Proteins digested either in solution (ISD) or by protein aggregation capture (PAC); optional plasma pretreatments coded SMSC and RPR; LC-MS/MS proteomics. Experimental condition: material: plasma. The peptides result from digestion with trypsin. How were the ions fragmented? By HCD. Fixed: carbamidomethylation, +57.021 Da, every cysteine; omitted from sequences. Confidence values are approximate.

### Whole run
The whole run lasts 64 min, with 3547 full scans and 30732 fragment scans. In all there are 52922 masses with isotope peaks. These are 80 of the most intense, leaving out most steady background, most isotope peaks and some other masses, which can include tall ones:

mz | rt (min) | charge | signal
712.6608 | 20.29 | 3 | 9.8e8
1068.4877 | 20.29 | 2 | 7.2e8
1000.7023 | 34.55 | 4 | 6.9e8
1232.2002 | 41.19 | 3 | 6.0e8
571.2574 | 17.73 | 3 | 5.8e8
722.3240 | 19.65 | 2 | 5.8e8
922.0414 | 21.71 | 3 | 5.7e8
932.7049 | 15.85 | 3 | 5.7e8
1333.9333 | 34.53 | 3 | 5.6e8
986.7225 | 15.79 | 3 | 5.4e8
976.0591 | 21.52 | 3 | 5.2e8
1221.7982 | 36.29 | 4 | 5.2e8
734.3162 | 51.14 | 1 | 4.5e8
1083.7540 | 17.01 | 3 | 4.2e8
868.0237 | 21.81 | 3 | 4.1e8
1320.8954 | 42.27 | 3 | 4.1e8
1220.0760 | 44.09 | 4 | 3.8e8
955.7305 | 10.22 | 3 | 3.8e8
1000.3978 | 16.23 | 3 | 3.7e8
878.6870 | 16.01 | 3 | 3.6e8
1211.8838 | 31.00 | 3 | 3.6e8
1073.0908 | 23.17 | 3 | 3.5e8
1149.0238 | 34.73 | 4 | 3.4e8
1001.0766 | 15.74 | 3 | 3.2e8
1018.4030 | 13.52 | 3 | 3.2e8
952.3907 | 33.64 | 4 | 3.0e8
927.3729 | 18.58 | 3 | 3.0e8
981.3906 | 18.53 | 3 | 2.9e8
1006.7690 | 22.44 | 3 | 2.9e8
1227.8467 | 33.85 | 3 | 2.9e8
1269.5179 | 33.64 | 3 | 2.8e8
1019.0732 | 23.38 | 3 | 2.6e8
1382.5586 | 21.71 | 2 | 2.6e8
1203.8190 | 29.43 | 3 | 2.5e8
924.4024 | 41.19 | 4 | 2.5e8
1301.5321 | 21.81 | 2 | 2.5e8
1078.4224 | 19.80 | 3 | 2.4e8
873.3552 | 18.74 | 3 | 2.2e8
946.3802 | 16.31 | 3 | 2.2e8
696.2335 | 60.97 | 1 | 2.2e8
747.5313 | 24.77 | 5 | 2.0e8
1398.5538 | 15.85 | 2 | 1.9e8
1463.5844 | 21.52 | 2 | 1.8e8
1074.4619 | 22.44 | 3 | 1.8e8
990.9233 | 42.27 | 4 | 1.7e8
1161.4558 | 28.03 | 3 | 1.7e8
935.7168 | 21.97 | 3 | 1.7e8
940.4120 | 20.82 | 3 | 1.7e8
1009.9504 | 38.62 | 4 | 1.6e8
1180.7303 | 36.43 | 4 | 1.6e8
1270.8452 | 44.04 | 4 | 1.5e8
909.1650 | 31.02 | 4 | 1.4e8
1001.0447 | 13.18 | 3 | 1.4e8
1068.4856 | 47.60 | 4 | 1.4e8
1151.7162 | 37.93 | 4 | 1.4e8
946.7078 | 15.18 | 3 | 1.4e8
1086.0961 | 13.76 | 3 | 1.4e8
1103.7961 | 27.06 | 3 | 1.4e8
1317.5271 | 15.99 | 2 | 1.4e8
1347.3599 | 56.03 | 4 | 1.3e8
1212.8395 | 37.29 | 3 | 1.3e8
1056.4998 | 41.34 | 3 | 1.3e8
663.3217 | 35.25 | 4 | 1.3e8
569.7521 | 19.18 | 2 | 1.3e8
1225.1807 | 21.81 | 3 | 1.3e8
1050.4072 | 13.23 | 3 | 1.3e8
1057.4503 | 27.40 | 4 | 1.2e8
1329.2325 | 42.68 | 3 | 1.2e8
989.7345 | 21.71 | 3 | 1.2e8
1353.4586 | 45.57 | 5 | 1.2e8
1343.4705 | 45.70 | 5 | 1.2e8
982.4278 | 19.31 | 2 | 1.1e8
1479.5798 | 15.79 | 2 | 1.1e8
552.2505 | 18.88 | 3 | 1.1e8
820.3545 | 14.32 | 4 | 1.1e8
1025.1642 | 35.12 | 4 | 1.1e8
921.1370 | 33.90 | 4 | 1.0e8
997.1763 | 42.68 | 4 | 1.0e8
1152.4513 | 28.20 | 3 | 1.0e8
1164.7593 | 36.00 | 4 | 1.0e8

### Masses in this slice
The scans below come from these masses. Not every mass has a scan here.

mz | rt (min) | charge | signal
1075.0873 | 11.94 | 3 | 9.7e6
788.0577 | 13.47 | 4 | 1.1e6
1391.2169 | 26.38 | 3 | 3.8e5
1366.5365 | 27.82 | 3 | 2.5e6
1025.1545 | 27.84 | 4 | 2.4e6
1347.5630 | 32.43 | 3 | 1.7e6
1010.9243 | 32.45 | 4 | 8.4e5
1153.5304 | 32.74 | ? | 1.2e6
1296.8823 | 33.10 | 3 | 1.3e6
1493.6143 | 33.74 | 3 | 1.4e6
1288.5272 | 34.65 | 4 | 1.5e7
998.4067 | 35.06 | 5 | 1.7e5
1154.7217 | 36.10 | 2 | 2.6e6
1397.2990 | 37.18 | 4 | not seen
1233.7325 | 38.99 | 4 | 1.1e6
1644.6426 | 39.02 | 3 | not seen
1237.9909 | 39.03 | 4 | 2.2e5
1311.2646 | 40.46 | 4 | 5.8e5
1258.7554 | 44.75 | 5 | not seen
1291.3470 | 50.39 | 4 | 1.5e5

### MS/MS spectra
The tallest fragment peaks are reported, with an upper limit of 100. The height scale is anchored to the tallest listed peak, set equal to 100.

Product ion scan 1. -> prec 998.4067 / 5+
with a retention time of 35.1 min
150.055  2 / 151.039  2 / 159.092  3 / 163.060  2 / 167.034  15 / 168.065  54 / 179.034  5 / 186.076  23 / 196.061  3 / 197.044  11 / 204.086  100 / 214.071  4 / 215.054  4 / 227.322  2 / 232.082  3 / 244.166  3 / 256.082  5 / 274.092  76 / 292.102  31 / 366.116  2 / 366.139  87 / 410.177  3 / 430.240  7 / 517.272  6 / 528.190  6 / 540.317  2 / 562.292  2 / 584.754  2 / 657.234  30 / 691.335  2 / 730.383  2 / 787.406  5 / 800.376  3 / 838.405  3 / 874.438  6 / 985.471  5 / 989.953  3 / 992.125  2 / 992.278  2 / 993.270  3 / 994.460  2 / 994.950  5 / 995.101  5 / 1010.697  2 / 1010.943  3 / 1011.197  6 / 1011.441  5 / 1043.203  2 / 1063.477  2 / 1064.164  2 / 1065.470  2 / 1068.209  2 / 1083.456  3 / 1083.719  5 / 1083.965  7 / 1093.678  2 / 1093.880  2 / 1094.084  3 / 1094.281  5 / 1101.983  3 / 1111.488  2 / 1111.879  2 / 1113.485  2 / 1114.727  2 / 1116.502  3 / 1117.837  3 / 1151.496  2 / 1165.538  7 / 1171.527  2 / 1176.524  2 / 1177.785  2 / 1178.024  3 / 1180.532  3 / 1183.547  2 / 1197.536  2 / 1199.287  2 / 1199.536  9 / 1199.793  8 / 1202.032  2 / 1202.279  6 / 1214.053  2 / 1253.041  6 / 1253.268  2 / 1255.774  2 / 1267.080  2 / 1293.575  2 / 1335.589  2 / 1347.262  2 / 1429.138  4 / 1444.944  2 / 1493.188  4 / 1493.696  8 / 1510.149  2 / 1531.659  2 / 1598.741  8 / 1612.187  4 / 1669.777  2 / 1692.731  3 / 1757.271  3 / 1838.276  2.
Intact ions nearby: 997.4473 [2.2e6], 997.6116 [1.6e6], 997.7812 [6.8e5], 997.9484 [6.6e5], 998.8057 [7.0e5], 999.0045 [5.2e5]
Interpreted peaks: HexNAc-2H2O at 168.065, HexNAc-H2O at 186.076, HexNAc at 204.086, NeuAc-H2O at 274.092, NeuAc at 292.102, HexHexNAc at 366.139, Hex2HexNAc at 528.190, y5 at 562.292, HexHexNAcNeuAc at 657.234, y6 at 691.335, y7 at 838.405, y8 at 985.471, Y1 2+ at 1165.538, Y2 2+ at 1267.080, Y4 2+ at 1429.138, Y5 2+ at 1510.149, y15 at 1598.741, y16 at 1669.777
Rank 1: EN[Glycan:HexNAc5Hex6NeuAc3]LTAPGSDSAVFFEQGTTR
ID confidence: very likely, 90%

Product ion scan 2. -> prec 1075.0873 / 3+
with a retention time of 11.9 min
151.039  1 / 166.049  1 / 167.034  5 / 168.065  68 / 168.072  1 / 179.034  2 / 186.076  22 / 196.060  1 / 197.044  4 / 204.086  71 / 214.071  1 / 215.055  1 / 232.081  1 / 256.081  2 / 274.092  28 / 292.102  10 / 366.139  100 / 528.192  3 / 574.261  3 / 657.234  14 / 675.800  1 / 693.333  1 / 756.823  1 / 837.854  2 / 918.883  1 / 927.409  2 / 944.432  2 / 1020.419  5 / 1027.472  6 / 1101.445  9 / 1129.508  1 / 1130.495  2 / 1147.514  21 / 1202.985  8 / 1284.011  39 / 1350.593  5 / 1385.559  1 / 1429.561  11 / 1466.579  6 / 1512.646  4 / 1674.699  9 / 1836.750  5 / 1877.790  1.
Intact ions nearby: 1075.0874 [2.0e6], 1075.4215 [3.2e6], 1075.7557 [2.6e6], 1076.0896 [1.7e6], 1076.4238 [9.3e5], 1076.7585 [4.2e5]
Interpreted peaks: no ion series assigned
Rank 1: no peptide assigned

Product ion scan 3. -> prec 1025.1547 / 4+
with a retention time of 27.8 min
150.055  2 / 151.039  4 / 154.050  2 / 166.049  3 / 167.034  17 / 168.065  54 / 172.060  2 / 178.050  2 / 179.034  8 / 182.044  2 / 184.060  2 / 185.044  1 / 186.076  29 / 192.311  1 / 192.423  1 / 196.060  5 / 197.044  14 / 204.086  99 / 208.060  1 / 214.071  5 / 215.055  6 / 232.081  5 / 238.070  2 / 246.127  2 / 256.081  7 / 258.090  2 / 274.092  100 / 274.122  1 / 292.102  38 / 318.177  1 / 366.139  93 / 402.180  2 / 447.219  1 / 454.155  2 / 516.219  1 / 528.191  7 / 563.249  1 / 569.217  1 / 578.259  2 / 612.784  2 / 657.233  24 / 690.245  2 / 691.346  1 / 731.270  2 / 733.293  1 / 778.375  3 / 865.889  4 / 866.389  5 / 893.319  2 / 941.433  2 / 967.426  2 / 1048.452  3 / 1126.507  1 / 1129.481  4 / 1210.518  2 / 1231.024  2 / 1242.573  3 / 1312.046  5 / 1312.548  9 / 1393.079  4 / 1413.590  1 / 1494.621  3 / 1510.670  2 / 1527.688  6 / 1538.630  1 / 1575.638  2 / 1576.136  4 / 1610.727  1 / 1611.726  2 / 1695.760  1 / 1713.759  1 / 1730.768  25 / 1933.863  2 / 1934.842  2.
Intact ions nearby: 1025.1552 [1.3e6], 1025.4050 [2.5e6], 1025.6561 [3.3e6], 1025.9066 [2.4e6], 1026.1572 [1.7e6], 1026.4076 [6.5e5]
Interpreted peaks: HexNAc-2H2O at 168.065, HexNAc-H2O at 186.076, HexNAc at 204.086, a2 at 246.127, NeuAc-H2O at 274.092, b2 at 274.122, NeuAc at 292.102, y3 at 318.177, HexHexNAc at 366.139, b3 at 402.180, y4 at 447.219, Hex2HexNAc at 528.191, y5 at 578.259, HexHexNAcNeuAc at 657.233, y6 at 691.346, b6-NH3 at 733.293, y7 at 778.375, Y1 2+ at 865.889, Y1 2+ M+1 at 866.389, y8 at 941.433, Y2 2+ at 967.426, Y3 2+ at 1048.452, y10 at 1126.507, Y4 2+ at 1129.481, b10 at 1210.518, Y0 at 1527.688, Y1 at 1730.768, Y2 at 1933.863
Rank 1: CIQAN[Glycan:HexNAc5Hex6NeuAc2]YSLMENGK
ID confidence: very likely, 90%

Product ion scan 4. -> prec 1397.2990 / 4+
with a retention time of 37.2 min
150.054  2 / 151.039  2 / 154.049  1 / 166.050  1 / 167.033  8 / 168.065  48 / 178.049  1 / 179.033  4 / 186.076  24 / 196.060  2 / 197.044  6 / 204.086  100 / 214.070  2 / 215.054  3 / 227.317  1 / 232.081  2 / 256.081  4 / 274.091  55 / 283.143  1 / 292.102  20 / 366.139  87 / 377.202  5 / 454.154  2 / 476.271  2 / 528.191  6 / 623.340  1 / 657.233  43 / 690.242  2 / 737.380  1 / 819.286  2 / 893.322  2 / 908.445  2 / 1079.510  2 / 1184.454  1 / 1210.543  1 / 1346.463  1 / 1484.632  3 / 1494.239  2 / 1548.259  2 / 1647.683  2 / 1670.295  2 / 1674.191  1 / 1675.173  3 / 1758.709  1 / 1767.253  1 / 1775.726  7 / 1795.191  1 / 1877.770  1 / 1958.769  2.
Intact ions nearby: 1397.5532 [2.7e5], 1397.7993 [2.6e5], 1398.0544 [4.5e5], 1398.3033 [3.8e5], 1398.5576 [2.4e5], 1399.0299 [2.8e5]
Interpreted peaks: no ion series assigned
Rank 1: unknown

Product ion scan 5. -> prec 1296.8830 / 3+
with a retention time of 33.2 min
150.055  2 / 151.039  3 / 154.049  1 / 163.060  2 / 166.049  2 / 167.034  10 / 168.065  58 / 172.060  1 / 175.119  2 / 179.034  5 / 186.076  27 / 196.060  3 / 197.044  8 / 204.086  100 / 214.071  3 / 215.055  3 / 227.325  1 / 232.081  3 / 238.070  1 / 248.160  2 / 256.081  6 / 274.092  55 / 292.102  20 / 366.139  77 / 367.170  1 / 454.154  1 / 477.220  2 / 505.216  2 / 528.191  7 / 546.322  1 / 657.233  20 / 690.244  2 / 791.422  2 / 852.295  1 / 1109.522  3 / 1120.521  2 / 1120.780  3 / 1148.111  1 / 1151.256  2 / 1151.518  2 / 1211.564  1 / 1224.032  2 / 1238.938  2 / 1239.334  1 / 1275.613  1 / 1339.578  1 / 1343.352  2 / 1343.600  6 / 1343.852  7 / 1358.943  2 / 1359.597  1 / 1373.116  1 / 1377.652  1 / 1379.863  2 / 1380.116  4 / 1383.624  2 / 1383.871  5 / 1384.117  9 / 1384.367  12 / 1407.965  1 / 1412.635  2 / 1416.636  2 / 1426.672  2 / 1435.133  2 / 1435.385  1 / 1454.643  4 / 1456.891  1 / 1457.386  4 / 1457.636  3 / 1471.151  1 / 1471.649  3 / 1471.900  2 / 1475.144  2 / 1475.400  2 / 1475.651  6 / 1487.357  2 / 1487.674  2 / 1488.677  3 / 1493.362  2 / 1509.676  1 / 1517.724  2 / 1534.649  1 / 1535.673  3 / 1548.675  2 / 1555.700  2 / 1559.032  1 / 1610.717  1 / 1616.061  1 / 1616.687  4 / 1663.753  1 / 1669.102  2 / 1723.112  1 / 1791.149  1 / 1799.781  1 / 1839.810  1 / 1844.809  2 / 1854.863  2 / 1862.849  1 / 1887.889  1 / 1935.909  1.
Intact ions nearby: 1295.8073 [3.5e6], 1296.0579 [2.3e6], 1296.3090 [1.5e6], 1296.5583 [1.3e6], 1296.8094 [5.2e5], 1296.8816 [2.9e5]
Interpreted peaks: HexNAc-2H2O at 168.065, HexNAc-H2O at 186.076, HexNAc at 204.086, y2 at 248.160, NeuAc-H2O at 274.092, NeuAc at 292.102, HexHexNAc at 366.139, Hex2HexNAc at 528.191, y5 at 546.322, HexHexNAcNeuAc at 657.233, y8 at 791.422, Y1 2+ at 1109.522, Y4 2+ at 1373.116, y14 at 1426.672
Rank 1: VIDFN[Glycan:HexNAc3Hex6NeuAc1]CTTSSVSSALANTK via the M+1 peak
ID confidence: very likely, 90%

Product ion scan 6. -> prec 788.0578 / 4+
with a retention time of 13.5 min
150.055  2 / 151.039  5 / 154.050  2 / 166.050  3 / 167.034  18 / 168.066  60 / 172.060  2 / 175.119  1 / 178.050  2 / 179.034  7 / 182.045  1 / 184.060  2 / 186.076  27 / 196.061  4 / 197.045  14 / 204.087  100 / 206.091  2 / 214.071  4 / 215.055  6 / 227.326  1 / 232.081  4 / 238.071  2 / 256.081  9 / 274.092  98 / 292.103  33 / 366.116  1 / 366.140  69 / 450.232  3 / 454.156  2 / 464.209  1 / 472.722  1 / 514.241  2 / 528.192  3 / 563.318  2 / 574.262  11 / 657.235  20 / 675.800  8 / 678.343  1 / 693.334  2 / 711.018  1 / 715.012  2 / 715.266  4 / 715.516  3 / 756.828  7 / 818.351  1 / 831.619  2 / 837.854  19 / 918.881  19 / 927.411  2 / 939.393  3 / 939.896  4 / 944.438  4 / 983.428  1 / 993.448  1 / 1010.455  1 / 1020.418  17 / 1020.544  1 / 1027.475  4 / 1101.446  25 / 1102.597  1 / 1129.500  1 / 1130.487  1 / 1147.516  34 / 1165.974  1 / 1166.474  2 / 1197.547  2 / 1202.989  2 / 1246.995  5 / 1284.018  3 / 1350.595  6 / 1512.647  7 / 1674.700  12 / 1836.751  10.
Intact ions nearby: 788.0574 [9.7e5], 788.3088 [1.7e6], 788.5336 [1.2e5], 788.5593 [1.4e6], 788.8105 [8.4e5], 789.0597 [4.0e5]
Interpreted peaks: HexNAc-2H2O at 168.066, y1 at 175.119, HexNAc-H2O at 186.076, HexNAc at 204.087, NeuAc-H2O at 274.092, NeuAc at 292.103, HexHexNAc at 366.140, Y0 2+ at 472.722, Hex2HexNAc at 528.192, Y1 2+ at 574.262, HexHexNAcNeuAc at 657.235, Y2 2+ at 675.800, y6 at 693.334, Y3 2+ at 756.828, Y4 2+ at 837.854, Y5 2+ at 918.881, Y0 at 944.438, Y1 at 1147.516, Y2 at 1350.595, Y3 at 1512.647, Y4 at 1674.700, Y5 at 1836.751
Rank 1: HN[Glycan:HexNAc4Hex5NeuAc2]STGCLR
ID confidence: very likely, 90%

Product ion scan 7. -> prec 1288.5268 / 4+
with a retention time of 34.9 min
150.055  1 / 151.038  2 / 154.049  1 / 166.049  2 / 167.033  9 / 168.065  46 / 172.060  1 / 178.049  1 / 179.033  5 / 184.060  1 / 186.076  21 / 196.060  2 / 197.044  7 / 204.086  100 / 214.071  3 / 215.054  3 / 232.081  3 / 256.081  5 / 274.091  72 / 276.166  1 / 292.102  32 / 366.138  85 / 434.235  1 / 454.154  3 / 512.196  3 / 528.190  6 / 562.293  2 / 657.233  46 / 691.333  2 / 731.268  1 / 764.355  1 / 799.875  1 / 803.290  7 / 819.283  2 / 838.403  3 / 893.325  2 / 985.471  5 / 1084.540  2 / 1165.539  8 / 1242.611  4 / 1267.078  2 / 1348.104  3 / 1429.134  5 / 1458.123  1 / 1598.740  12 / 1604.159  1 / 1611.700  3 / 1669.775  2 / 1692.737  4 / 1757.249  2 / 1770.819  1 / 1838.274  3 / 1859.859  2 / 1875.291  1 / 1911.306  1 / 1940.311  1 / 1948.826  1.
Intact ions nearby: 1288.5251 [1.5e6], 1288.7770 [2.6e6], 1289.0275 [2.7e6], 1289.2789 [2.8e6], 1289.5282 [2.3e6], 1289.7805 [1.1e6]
Interpreted peaks: HexNAc-2H2O at 168.065, HexNAc-H2O at 186.076, HexNAc at 204.086, NeuAc-H2O at 274.091, y2 at 276.166, NeuAc at 292.102, HexHexNAc at 366.138, y4 at 434.235, HexHexNAcFuc at 512.196, Hex2HexNAc at 528.190, y5 at 562.293, HexHexNAcNeuAc at 657.233, y6 at 691.333, y15 2+ at 799.875, y7 at 838.403, y8 at 985.471, y9 at 1084.540, Y1 2+ at 1165.539, y11 at 1242.611, Y2 2+ at 1267.078, Y3 2+ at 1348.104, Y4 2+ at 1429.134, y15 at 1598.740, y16 at 1669.775, y17 at 1770.819
Rank 1: ENLTAPGSDSAVFFEQGTTR with an N-glycan of about 3024 Da, composition not settled
ID confidence: very likely, 90%

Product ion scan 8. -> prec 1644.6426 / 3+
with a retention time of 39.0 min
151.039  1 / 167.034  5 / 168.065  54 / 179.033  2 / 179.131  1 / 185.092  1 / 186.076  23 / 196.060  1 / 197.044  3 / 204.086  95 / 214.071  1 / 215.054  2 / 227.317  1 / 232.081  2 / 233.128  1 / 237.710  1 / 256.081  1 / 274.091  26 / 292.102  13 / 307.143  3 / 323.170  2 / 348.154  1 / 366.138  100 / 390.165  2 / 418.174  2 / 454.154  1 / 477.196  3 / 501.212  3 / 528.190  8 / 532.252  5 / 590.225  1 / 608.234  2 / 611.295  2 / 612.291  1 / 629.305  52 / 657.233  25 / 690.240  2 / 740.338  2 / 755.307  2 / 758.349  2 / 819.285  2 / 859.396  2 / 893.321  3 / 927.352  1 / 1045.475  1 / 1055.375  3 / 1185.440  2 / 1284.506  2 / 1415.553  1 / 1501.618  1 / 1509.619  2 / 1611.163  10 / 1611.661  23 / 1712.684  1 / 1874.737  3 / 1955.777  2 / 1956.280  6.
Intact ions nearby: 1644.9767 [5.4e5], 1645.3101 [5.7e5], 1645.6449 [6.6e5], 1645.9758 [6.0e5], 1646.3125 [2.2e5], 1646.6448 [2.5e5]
Interpreted peaks: HexNAc-2H2O at 168.065, b2 at 185.092, HexNAc-H2O at 186.076, HexNAc at 204.086, NeuAc-H2O at 274.091, NeuAc at 292.102, y2 at 307.143, internal PPQ at 323.170, b3 at 348.154, HexHexNAc at 366.138, internal PYE at 390.165, y3-NH3 at 418.174, b4 at 477.196, Hex2HexNAc at 528.190, y4 at 532.252, b5-H2O at 590.225, b5 at 608.234, y5 at 629.305, HexHexNAcNeuAc at 657.233, y6-H2O at 740.338, b6 at 755.307, y6 at 758.349, y7 at 859.396, b8 at 927.352, y8 at 1045.475, b10 at 1185.440, b11 at 1284.506, b12 at 1415.553, Y0 2+ at 1509.619, Y1 2+ at 1611.163, Y1 2+ M+1 at 1611.661, Y2 2+ at 1712.684, Y4 2+ at 1874.737
Rank 1: SPYEMFGDEEVMCLNGN[Glycan:HexNAc4Hex5NeuAc1]WTEPPQCK
ID confidence: very likely, 90%

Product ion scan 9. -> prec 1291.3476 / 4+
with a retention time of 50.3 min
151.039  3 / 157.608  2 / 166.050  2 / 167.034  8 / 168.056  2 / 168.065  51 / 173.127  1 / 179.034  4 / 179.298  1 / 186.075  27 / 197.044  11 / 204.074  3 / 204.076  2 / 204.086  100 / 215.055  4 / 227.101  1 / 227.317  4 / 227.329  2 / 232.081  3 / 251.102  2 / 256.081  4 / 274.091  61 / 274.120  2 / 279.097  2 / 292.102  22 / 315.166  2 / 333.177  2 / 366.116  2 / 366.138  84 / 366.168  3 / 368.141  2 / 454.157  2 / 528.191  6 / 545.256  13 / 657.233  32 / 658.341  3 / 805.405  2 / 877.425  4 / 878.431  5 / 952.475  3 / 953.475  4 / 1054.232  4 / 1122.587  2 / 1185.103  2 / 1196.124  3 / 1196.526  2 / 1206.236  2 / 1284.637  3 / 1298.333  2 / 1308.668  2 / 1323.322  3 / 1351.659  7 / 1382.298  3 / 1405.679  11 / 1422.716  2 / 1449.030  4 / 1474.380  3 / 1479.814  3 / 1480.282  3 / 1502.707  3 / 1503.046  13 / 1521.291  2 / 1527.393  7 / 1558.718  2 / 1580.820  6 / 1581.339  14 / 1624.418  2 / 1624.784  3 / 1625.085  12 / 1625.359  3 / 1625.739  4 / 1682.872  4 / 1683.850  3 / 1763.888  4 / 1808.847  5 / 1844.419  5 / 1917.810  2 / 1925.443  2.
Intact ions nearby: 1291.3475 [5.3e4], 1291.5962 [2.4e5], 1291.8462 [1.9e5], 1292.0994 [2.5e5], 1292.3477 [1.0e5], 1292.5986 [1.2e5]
Interpreted peaks: HexNAc-2H2O at 168.065, HexNAc-H2O at 186.075, HexNAc at 204.086, NeuAc-H2O at 274.091, internal SW at 274.120, NeuAc at 292.102, y3-H2O at 315.166, y3 at 333.177, HexHexNAc at 366.138, Hex2HexNAc at 528.191, y5 at 545.256, HexHexNAcNeuAc at 657.233, y6 at 658.341, y7 at 805.405, y8 at 952.475, y8 M+1 at 953.475, Y1 3+ at 1054.232, y12 at 1308.668, y13-NH3 at 1405.679, y13 at 1422.716, Y1 2+ at 1580.820, Y4 2+ at 1844.419, Y5 2+ at 1925.443
Rank 1: KLSSWVLLM[Oxidation]KYLGN[Glycan:HexNAc4Hex5NeuAc2]ATAIFFLPDEGK
ID confidence: very likely, 90%

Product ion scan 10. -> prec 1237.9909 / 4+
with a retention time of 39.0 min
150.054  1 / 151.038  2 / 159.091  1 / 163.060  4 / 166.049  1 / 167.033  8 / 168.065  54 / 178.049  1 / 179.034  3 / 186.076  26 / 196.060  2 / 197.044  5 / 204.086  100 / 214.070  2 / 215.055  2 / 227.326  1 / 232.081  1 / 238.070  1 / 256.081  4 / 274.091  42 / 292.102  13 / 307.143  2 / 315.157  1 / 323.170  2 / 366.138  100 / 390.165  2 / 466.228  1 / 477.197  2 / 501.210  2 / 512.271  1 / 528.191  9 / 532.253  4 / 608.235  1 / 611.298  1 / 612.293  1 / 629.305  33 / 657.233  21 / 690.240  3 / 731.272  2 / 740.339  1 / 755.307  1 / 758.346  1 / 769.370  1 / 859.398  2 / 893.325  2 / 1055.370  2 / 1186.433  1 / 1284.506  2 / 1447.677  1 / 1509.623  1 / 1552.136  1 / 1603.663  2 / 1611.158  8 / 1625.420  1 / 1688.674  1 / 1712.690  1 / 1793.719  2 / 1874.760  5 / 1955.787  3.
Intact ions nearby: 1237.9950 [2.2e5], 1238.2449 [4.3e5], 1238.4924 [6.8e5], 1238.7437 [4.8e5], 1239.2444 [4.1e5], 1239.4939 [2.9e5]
Interpreted peaks: imm. W at 159.091, HexNAc-2H2O at 168.065, HexNAc-H2O at 186.076, HexNAc at 204.086, y2 at 307.143, y5 2+ at 315.157, internal PPQ at 323.170, HexHexNAc at 366.138, internal PYE at 390.165, b4 at 477.197, Hex2HexNAc at 528.191, y4 at 532.253, b5 at 608.235, y5 at 629.305, y6-H2O at 740.339, b6 at 755.307, y6 at 758.346, y7 at 859.398, b11 at 1284.506, Y0 2+ at 1509.623, Y1 2+ at 1611.158, b14 at 1688.674, Y2 2+ at 1712.690, Y3 2+ at 1793.719, Y4 2+ at 1874.760
Rank 1: SPYEMFGDEEVMCLNGNWTEPPQCK plus an N-glycan near 1931 Da; its composition is open
ID confidence: very likely, 90%

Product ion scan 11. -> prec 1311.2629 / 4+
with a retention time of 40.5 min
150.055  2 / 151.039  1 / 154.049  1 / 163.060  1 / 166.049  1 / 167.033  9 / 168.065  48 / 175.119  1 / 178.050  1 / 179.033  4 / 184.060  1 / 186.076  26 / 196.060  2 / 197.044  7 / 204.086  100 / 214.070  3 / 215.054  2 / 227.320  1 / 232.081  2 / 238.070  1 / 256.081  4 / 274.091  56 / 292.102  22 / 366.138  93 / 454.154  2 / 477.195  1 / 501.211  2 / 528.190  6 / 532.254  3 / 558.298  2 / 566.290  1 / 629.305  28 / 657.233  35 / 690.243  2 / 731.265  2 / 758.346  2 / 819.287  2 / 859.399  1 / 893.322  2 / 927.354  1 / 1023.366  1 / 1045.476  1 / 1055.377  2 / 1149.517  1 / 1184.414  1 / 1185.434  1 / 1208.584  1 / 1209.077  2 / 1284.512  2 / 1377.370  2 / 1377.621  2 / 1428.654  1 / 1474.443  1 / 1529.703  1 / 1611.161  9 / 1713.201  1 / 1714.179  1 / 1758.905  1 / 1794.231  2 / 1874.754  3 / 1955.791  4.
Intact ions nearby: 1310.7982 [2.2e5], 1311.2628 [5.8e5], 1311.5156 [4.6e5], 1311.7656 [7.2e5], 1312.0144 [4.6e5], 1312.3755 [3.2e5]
Interpreted peaks: HexNAc-2H2O at 168.065, HexNAc-H2O at 186.076, HexNAc at 204.086, HexHexNAc at 366.138, b4 at 477.195, Hex2HexNAc at 528.190, y4 at 532.254, y5 at 629.305, y6 at 758.346, y7 at 859.399, b8 at 927.354, y8 at 1045.476, b10 at 1185.434, b11 at 1284.512, Y1 2+ at 1611.161, Y4 2+ at 1874.754, b17-H2O at 1955.791
Rank 1: SPYEMFGDEEVMCLNGNWTEPPQCK, glycosylated (about 2223 Da of glycan, composition uncertain), taking the precursor as the M+1 isotope peak
ID confidence: very likely, 90%

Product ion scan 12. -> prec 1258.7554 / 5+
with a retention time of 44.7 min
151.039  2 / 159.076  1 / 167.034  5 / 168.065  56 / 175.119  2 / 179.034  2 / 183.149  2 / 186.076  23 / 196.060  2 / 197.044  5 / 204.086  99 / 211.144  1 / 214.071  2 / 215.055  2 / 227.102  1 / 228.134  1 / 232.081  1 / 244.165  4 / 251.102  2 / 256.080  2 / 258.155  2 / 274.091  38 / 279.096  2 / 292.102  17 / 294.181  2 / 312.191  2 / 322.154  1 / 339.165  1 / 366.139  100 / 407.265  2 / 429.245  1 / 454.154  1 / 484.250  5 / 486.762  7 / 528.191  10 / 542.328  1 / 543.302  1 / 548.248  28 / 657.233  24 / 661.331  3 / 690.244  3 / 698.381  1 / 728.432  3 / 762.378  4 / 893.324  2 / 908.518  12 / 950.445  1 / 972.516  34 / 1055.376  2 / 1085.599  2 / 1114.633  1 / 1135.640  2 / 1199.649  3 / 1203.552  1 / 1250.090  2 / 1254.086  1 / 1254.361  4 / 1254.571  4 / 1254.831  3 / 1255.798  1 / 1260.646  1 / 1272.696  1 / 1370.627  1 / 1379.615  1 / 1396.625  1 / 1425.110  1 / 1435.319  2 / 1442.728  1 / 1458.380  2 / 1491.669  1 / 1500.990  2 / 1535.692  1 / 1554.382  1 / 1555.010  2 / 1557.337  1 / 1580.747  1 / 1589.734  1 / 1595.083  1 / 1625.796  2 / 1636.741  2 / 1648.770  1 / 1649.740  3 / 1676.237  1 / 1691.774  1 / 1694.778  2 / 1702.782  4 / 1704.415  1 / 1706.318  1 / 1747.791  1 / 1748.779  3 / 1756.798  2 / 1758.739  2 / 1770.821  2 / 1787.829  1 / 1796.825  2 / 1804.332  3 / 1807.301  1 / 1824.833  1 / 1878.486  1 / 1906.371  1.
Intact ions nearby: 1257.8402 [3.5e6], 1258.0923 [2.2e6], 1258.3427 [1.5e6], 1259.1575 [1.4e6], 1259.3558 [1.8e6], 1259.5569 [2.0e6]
Interpreted peaks: internal SA at 159.076, HexNAc-2H2O at 168.065, y1 at 175.119, internal IP-CO at 183.149, HexNAc-H2O at 186.076, HexNAc at 204.086, internal IP at 211.144, internal PE at 227.102, internal NI at 228.134, y2-CH4SO at 258.155, NeuAc-H2O at 274.091, NeuAc at 292.102, internal PLT-H2O at 294.181, internal PLT at 312.191, y2 at 322.154, HexHexNAc at 366.139, y4-CH4SO at 484.250, y8 2+ at 486.762, Hex2HexNAc at 528.191, y9 2+ at 543.302, y4 at 548.248, HexHexNAcNeuAc at 657.233, y5 at 661.331, y6-CH4SO at 698.381, y6 at 762.378, y8-CH4SO at 908.518, y8 at 972.516, y9 at 1085.599, y10-CH4SO at 1135.640, y10 at 1199.649, Y3 3+ at 1648.770, b31 2+ at 1702.782, Y5 3+ at 1756.798
Rank 1: YNQN[Glycan:HexNAc4Hex5NeuAc1]FSAGNNENIMEAHVGINGEANLDFLNIPLTIPEM[Oxidation]R
ID confidence: very likely, 90%

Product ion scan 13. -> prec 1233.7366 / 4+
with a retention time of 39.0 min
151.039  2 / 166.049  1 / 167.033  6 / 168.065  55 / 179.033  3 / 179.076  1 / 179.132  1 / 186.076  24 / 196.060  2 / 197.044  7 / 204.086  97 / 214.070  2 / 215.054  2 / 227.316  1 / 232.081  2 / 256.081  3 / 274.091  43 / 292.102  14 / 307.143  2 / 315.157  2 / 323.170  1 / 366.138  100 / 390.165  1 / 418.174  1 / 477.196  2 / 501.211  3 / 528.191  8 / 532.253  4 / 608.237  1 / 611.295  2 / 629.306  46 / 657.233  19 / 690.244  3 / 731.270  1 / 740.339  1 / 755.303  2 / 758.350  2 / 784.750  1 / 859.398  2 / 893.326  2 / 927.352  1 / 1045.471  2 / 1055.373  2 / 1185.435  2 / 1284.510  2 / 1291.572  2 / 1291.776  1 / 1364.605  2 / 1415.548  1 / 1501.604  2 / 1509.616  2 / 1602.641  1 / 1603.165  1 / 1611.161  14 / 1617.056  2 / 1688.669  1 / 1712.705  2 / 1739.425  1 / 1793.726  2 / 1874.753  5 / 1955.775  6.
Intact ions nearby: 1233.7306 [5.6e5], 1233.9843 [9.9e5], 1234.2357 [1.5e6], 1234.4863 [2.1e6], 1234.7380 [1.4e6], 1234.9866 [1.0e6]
Interpreted peaks: HexNAc-2H2O at 168.065, HexNAc-H2O at 186.076, HexNAc at 204.086, NeuAc-H2O at 274.091, NeuAc at 292.102, y2 at 307.143, y5 2+ at 315.157, internal PPQ at 323.170, HexHexNAc at 366.138, internal PYE at 390.165, y3-NH3 at 418.174, b4 at 477.196, Hex2HexNAc at 528.191, y4 at 532.253, b5 at 608.237, y5 at 629.306, HexHexNAcNeuAc at 657.233, y6-H2O at 740.339, b6 at 755.303, y6 at 758.350, y7 at 859.398, b8 at 927.352, y8 at 1045.471, b10 at 1185.435, b11 at 1284.510, b12 at 1415.548, Y0 2+ at 1509.616, Y1 2+ at 1611.161, b14 at 1688.669, Y2 2+ at 1712.705, Y3 2+ at 1793.726, Y4 2+ at 1874.753, b17-H2O at 1955.775
Rank 1: SPYEMFGDEEVMCLNGN[Glycan:HexNAc4Hex5NeuAc1]WTEPPQCK
ID confidence: very likely, 90%

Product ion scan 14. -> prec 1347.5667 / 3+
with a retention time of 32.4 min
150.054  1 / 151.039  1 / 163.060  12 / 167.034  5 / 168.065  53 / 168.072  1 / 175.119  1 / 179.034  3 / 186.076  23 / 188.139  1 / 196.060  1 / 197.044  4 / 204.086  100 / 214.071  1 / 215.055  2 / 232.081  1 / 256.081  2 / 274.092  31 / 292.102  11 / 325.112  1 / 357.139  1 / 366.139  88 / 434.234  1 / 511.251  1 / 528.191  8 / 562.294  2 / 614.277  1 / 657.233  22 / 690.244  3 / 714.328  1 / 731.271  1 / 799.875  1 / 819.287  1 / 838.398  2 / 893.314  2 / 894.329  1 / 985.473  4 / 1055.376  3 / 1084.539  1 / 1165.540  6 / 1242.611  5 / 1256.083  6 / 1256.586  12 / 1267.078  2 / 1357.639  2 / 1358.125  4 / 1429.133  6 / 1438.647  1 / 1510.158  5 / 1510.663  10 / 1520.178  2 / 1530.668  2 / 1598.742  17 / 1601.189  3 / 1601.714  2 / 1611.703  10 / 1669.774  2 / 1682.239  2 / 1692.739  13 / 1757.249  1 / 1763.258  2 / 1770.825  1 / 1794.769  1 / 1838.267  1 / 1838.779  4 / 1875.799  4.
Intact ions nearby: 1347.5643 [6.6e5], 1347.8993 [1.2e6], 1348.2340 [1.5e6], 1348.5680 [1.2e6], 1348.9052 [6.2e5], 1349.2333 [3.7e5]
Interpreted peaks: HexNAc-2H2O at 168.065, y1 at 175.119, HexNAc-H2O at 186.076, HexNAc at 204.086, NeuAc-H2O at 274.092, NeuAc at 292.102, internal PGSD at 357.139, HexHexNAc at 366.139, y4 at 434.234, b5-H2O at 511.251, Hex2HexNAc at 528.191, y5 at 562.294, HexHexNAcNeuAc at 657.233, y13-NH3 2+ at 714.328, y15 2+ at 799.875, y7 at 838.398, y8 at 985.473, y9 at 1084.539, Y1 2+ at 1165.540, y11 at 1242.611, Y2 2+ at 1267.078, y12 at 1357.639, Y4 2+ at 1429.133, Y5 2+ at 1510.158, Y5 2+ M+1 at 1510.663, y15 at 1598.742, y16 at 1669.774, y17 at 1770.825
Rank 1: EN[Glycan:HexNAc4Hex5NeuAc1]LTAPGSDSAVFFEQGTTR
ID confidence: very likely, 90%

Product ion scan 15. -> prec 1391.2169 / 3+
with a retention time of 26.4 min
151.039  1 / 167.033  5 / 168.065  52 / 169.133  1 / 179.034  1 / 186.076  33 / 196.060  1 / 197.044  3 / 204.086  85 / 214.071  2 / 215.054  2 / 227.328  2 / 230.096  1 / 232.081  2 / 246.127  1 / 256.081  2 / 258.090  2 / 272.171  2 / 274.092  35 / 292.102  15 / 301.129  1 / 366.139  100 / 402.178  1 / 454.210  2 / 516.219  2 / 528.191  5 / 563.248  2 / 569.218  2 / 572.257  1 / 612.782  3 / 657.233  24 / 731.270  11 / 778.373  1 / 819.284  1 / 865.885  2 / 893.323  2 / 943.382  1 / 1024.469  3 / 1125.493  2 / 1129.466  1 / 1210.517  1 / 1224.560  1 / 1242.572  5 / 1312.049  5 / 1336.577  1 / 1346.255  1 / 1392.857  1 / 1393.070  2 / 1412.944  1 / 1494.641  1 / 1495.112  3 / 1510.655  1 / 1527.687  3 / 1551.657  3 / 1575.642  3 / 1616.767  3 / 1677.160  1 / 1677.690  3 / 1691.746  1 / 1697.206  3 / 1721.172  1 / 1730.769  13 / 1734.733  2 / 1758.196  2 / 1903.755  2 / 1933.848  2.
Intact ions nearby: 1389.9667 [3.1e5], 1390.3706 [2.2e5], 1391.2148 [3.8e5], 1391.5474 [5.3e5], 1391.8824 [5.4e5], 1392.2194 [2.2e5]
Interpreted peaks: HexNAc-2H2O at 168.065, HexNAc-H2O at 186.076, HexNAc at 204.086, a2 at 246.127, NeuAc-H2O at 274.092, NeuAc at 292.102, HexHexNAc at 366.139, b3 at 402.178, Hex2HexNAc at 528.191, HexHexNAcNeuAc at 657.233, y7 at 778.373, Y1 2+ at 865.885, Y4 2+ at 1129.466, b10 at 1210.517, Y0 at 1527.687, Y1 at 1730.769, Y2 at 1933.848
Rank 1: CIQAN[Glycan:HexNAc6Hex7NeuAc1]YSLMENGK
ID confidence: very likely, 90%

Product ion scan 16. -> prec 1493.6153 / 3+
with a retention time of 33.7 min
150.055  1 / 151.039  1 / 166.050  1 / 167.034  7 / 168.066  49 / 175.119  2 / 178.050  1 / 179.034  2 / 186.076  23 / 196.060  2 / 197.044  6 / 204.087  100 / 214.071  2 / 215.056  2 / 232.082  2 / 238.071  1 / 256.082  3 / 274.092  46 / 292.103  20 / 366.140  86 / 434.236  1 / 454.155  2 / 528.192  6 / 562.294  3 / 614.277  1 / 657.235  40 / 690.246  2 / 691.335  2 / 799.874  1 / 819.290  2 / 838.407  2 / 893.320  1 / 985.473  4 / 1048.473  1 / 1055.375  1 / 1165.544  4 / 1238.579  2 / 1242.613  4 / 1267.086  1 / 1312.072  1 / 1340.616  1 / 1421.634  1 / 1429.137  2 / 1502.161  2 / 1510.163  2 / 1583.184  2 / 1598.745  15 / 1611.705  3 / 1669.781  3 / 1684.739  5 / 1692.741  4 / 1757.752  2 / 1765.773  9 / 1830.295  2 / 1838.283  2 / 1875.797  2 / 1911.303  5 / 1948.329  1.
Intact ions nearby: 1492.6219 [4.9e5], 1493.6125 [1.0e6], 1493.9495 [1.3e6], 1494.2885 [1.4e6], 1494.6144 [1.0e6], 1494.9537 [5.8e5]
Interpreted peaks: HexNAc-2H2O at 168.066, y1 at 175.119, HexNAc-H2O at 186.076, HexNAc at 204.087, NeuAc-H2O at 274.092, NeuAc at 292.103, HexHexNAc at 366.140, y4 at 434.236, Hex2HexNAc at 528.192, y5 at 562.294, HexHexNAcNeuAc at 657.235, y6 at 691.335, y15 2+ at 799.874, y7 at 838.407, y8 at 985.473, Y1 2+ at 1165.544, Y1+Fuc 2+ at 1238.579, y11 at 1242.613, Y2 2+ at 1267.086, y12-NH3 at 1340.616, Y4 2+ at 1429.137, Y5 2+ at 1510.163, y15 at 1598.745, y16 at 1669.781
Rank 1: EN[Glycan:HexNAc4Hex5Fuc1NeuAc2]LTAPGSDSAVFFEQGTTR via the M+1 peak
ID confidence: very likely, 90%

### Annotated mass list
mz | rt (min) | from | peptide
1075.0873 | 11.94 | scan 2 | no label
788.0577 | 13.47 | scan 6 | HN[Glycan:HexNAc4Hex5NeuAc2]STGCLR
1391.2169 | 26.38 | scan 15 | CIQAN[Glycan:HexNAc6Hex7NeuAc1]YSLMENGK
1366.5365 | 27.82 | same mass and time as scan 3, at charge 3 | CIQAN[Glycan:HexNAc5Hex6NeuAc2]YSLMENGK
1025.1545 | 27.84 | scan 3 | CIQAN[Glycan:HexNAc5Hex6NeuAc2]YSLMENGK
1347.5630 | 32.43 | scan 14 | EN[Glycan:HexNAc4Hex5NeuAc1]LTAPGSDSAVFFEQGTTR
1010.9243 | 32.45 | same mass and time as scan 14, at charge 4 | EN[Glycan:HexNAc4Hex5NeuAc1]LTAPGSDSAVFFEQGTTR
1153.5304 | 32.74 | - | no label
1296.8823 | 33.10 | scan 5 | VIDFN[Glycan:HexNAc3Hex6NeuAc1]CTTSSVSSALANTK via the M+1 peak
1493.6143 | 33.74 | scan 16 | EN[Glycan:HexNAc4Hex5Fuc1NeuAc2]LTAPGSDSAVFFEQGTTR via the M+1 peak
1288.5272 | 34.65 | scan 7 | ENLTAPGSDSAVFFEQGTTR plus an N-glycan near 3024 Da; its composition is open
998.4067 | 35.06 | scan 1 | EN[Glycan:HexNAc5Hex6NeuAc3]LTAPGSDSAVFFEQGTTR
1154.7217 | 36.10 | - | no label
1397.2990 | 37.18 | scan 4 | no label
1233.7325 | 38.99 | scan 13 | SPYEMFGDEEVMCLNGN[Glycan:HexNAc4Hex5NeuAc1]WTEPPQCK
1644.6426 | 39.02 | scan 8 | SPYEMFGDEEVMCLNGN[Glycan:HexNAc4Hex5NeuAc1]WTEPPQCK
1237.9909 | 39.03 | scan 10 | SPYEMFGDEEVMCLNGNWTEPPQCK carrying about 1931 Da of N-glycan of unsettled composition
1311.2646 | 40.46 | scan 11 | SPYEMFGDEEVMCLNGNWTEPPQCK, glycosylated (about 2223 Da of glycan, composition uncertain), taking the precursor as the M+1 isotope peak
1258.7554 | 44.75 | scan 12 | YNQN[Glycan:HexNAc4Hex5NeuAc1]FSAGNNENIMEAHVGINGEANLDFLNIPLTIPEM[Oxidation]R
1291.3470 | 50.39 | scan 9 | KLSSWVLLM[Oxidation]KYLGN[Glycan:HexNAc4Hex5NeuAc2]ATAIFFLPDEGK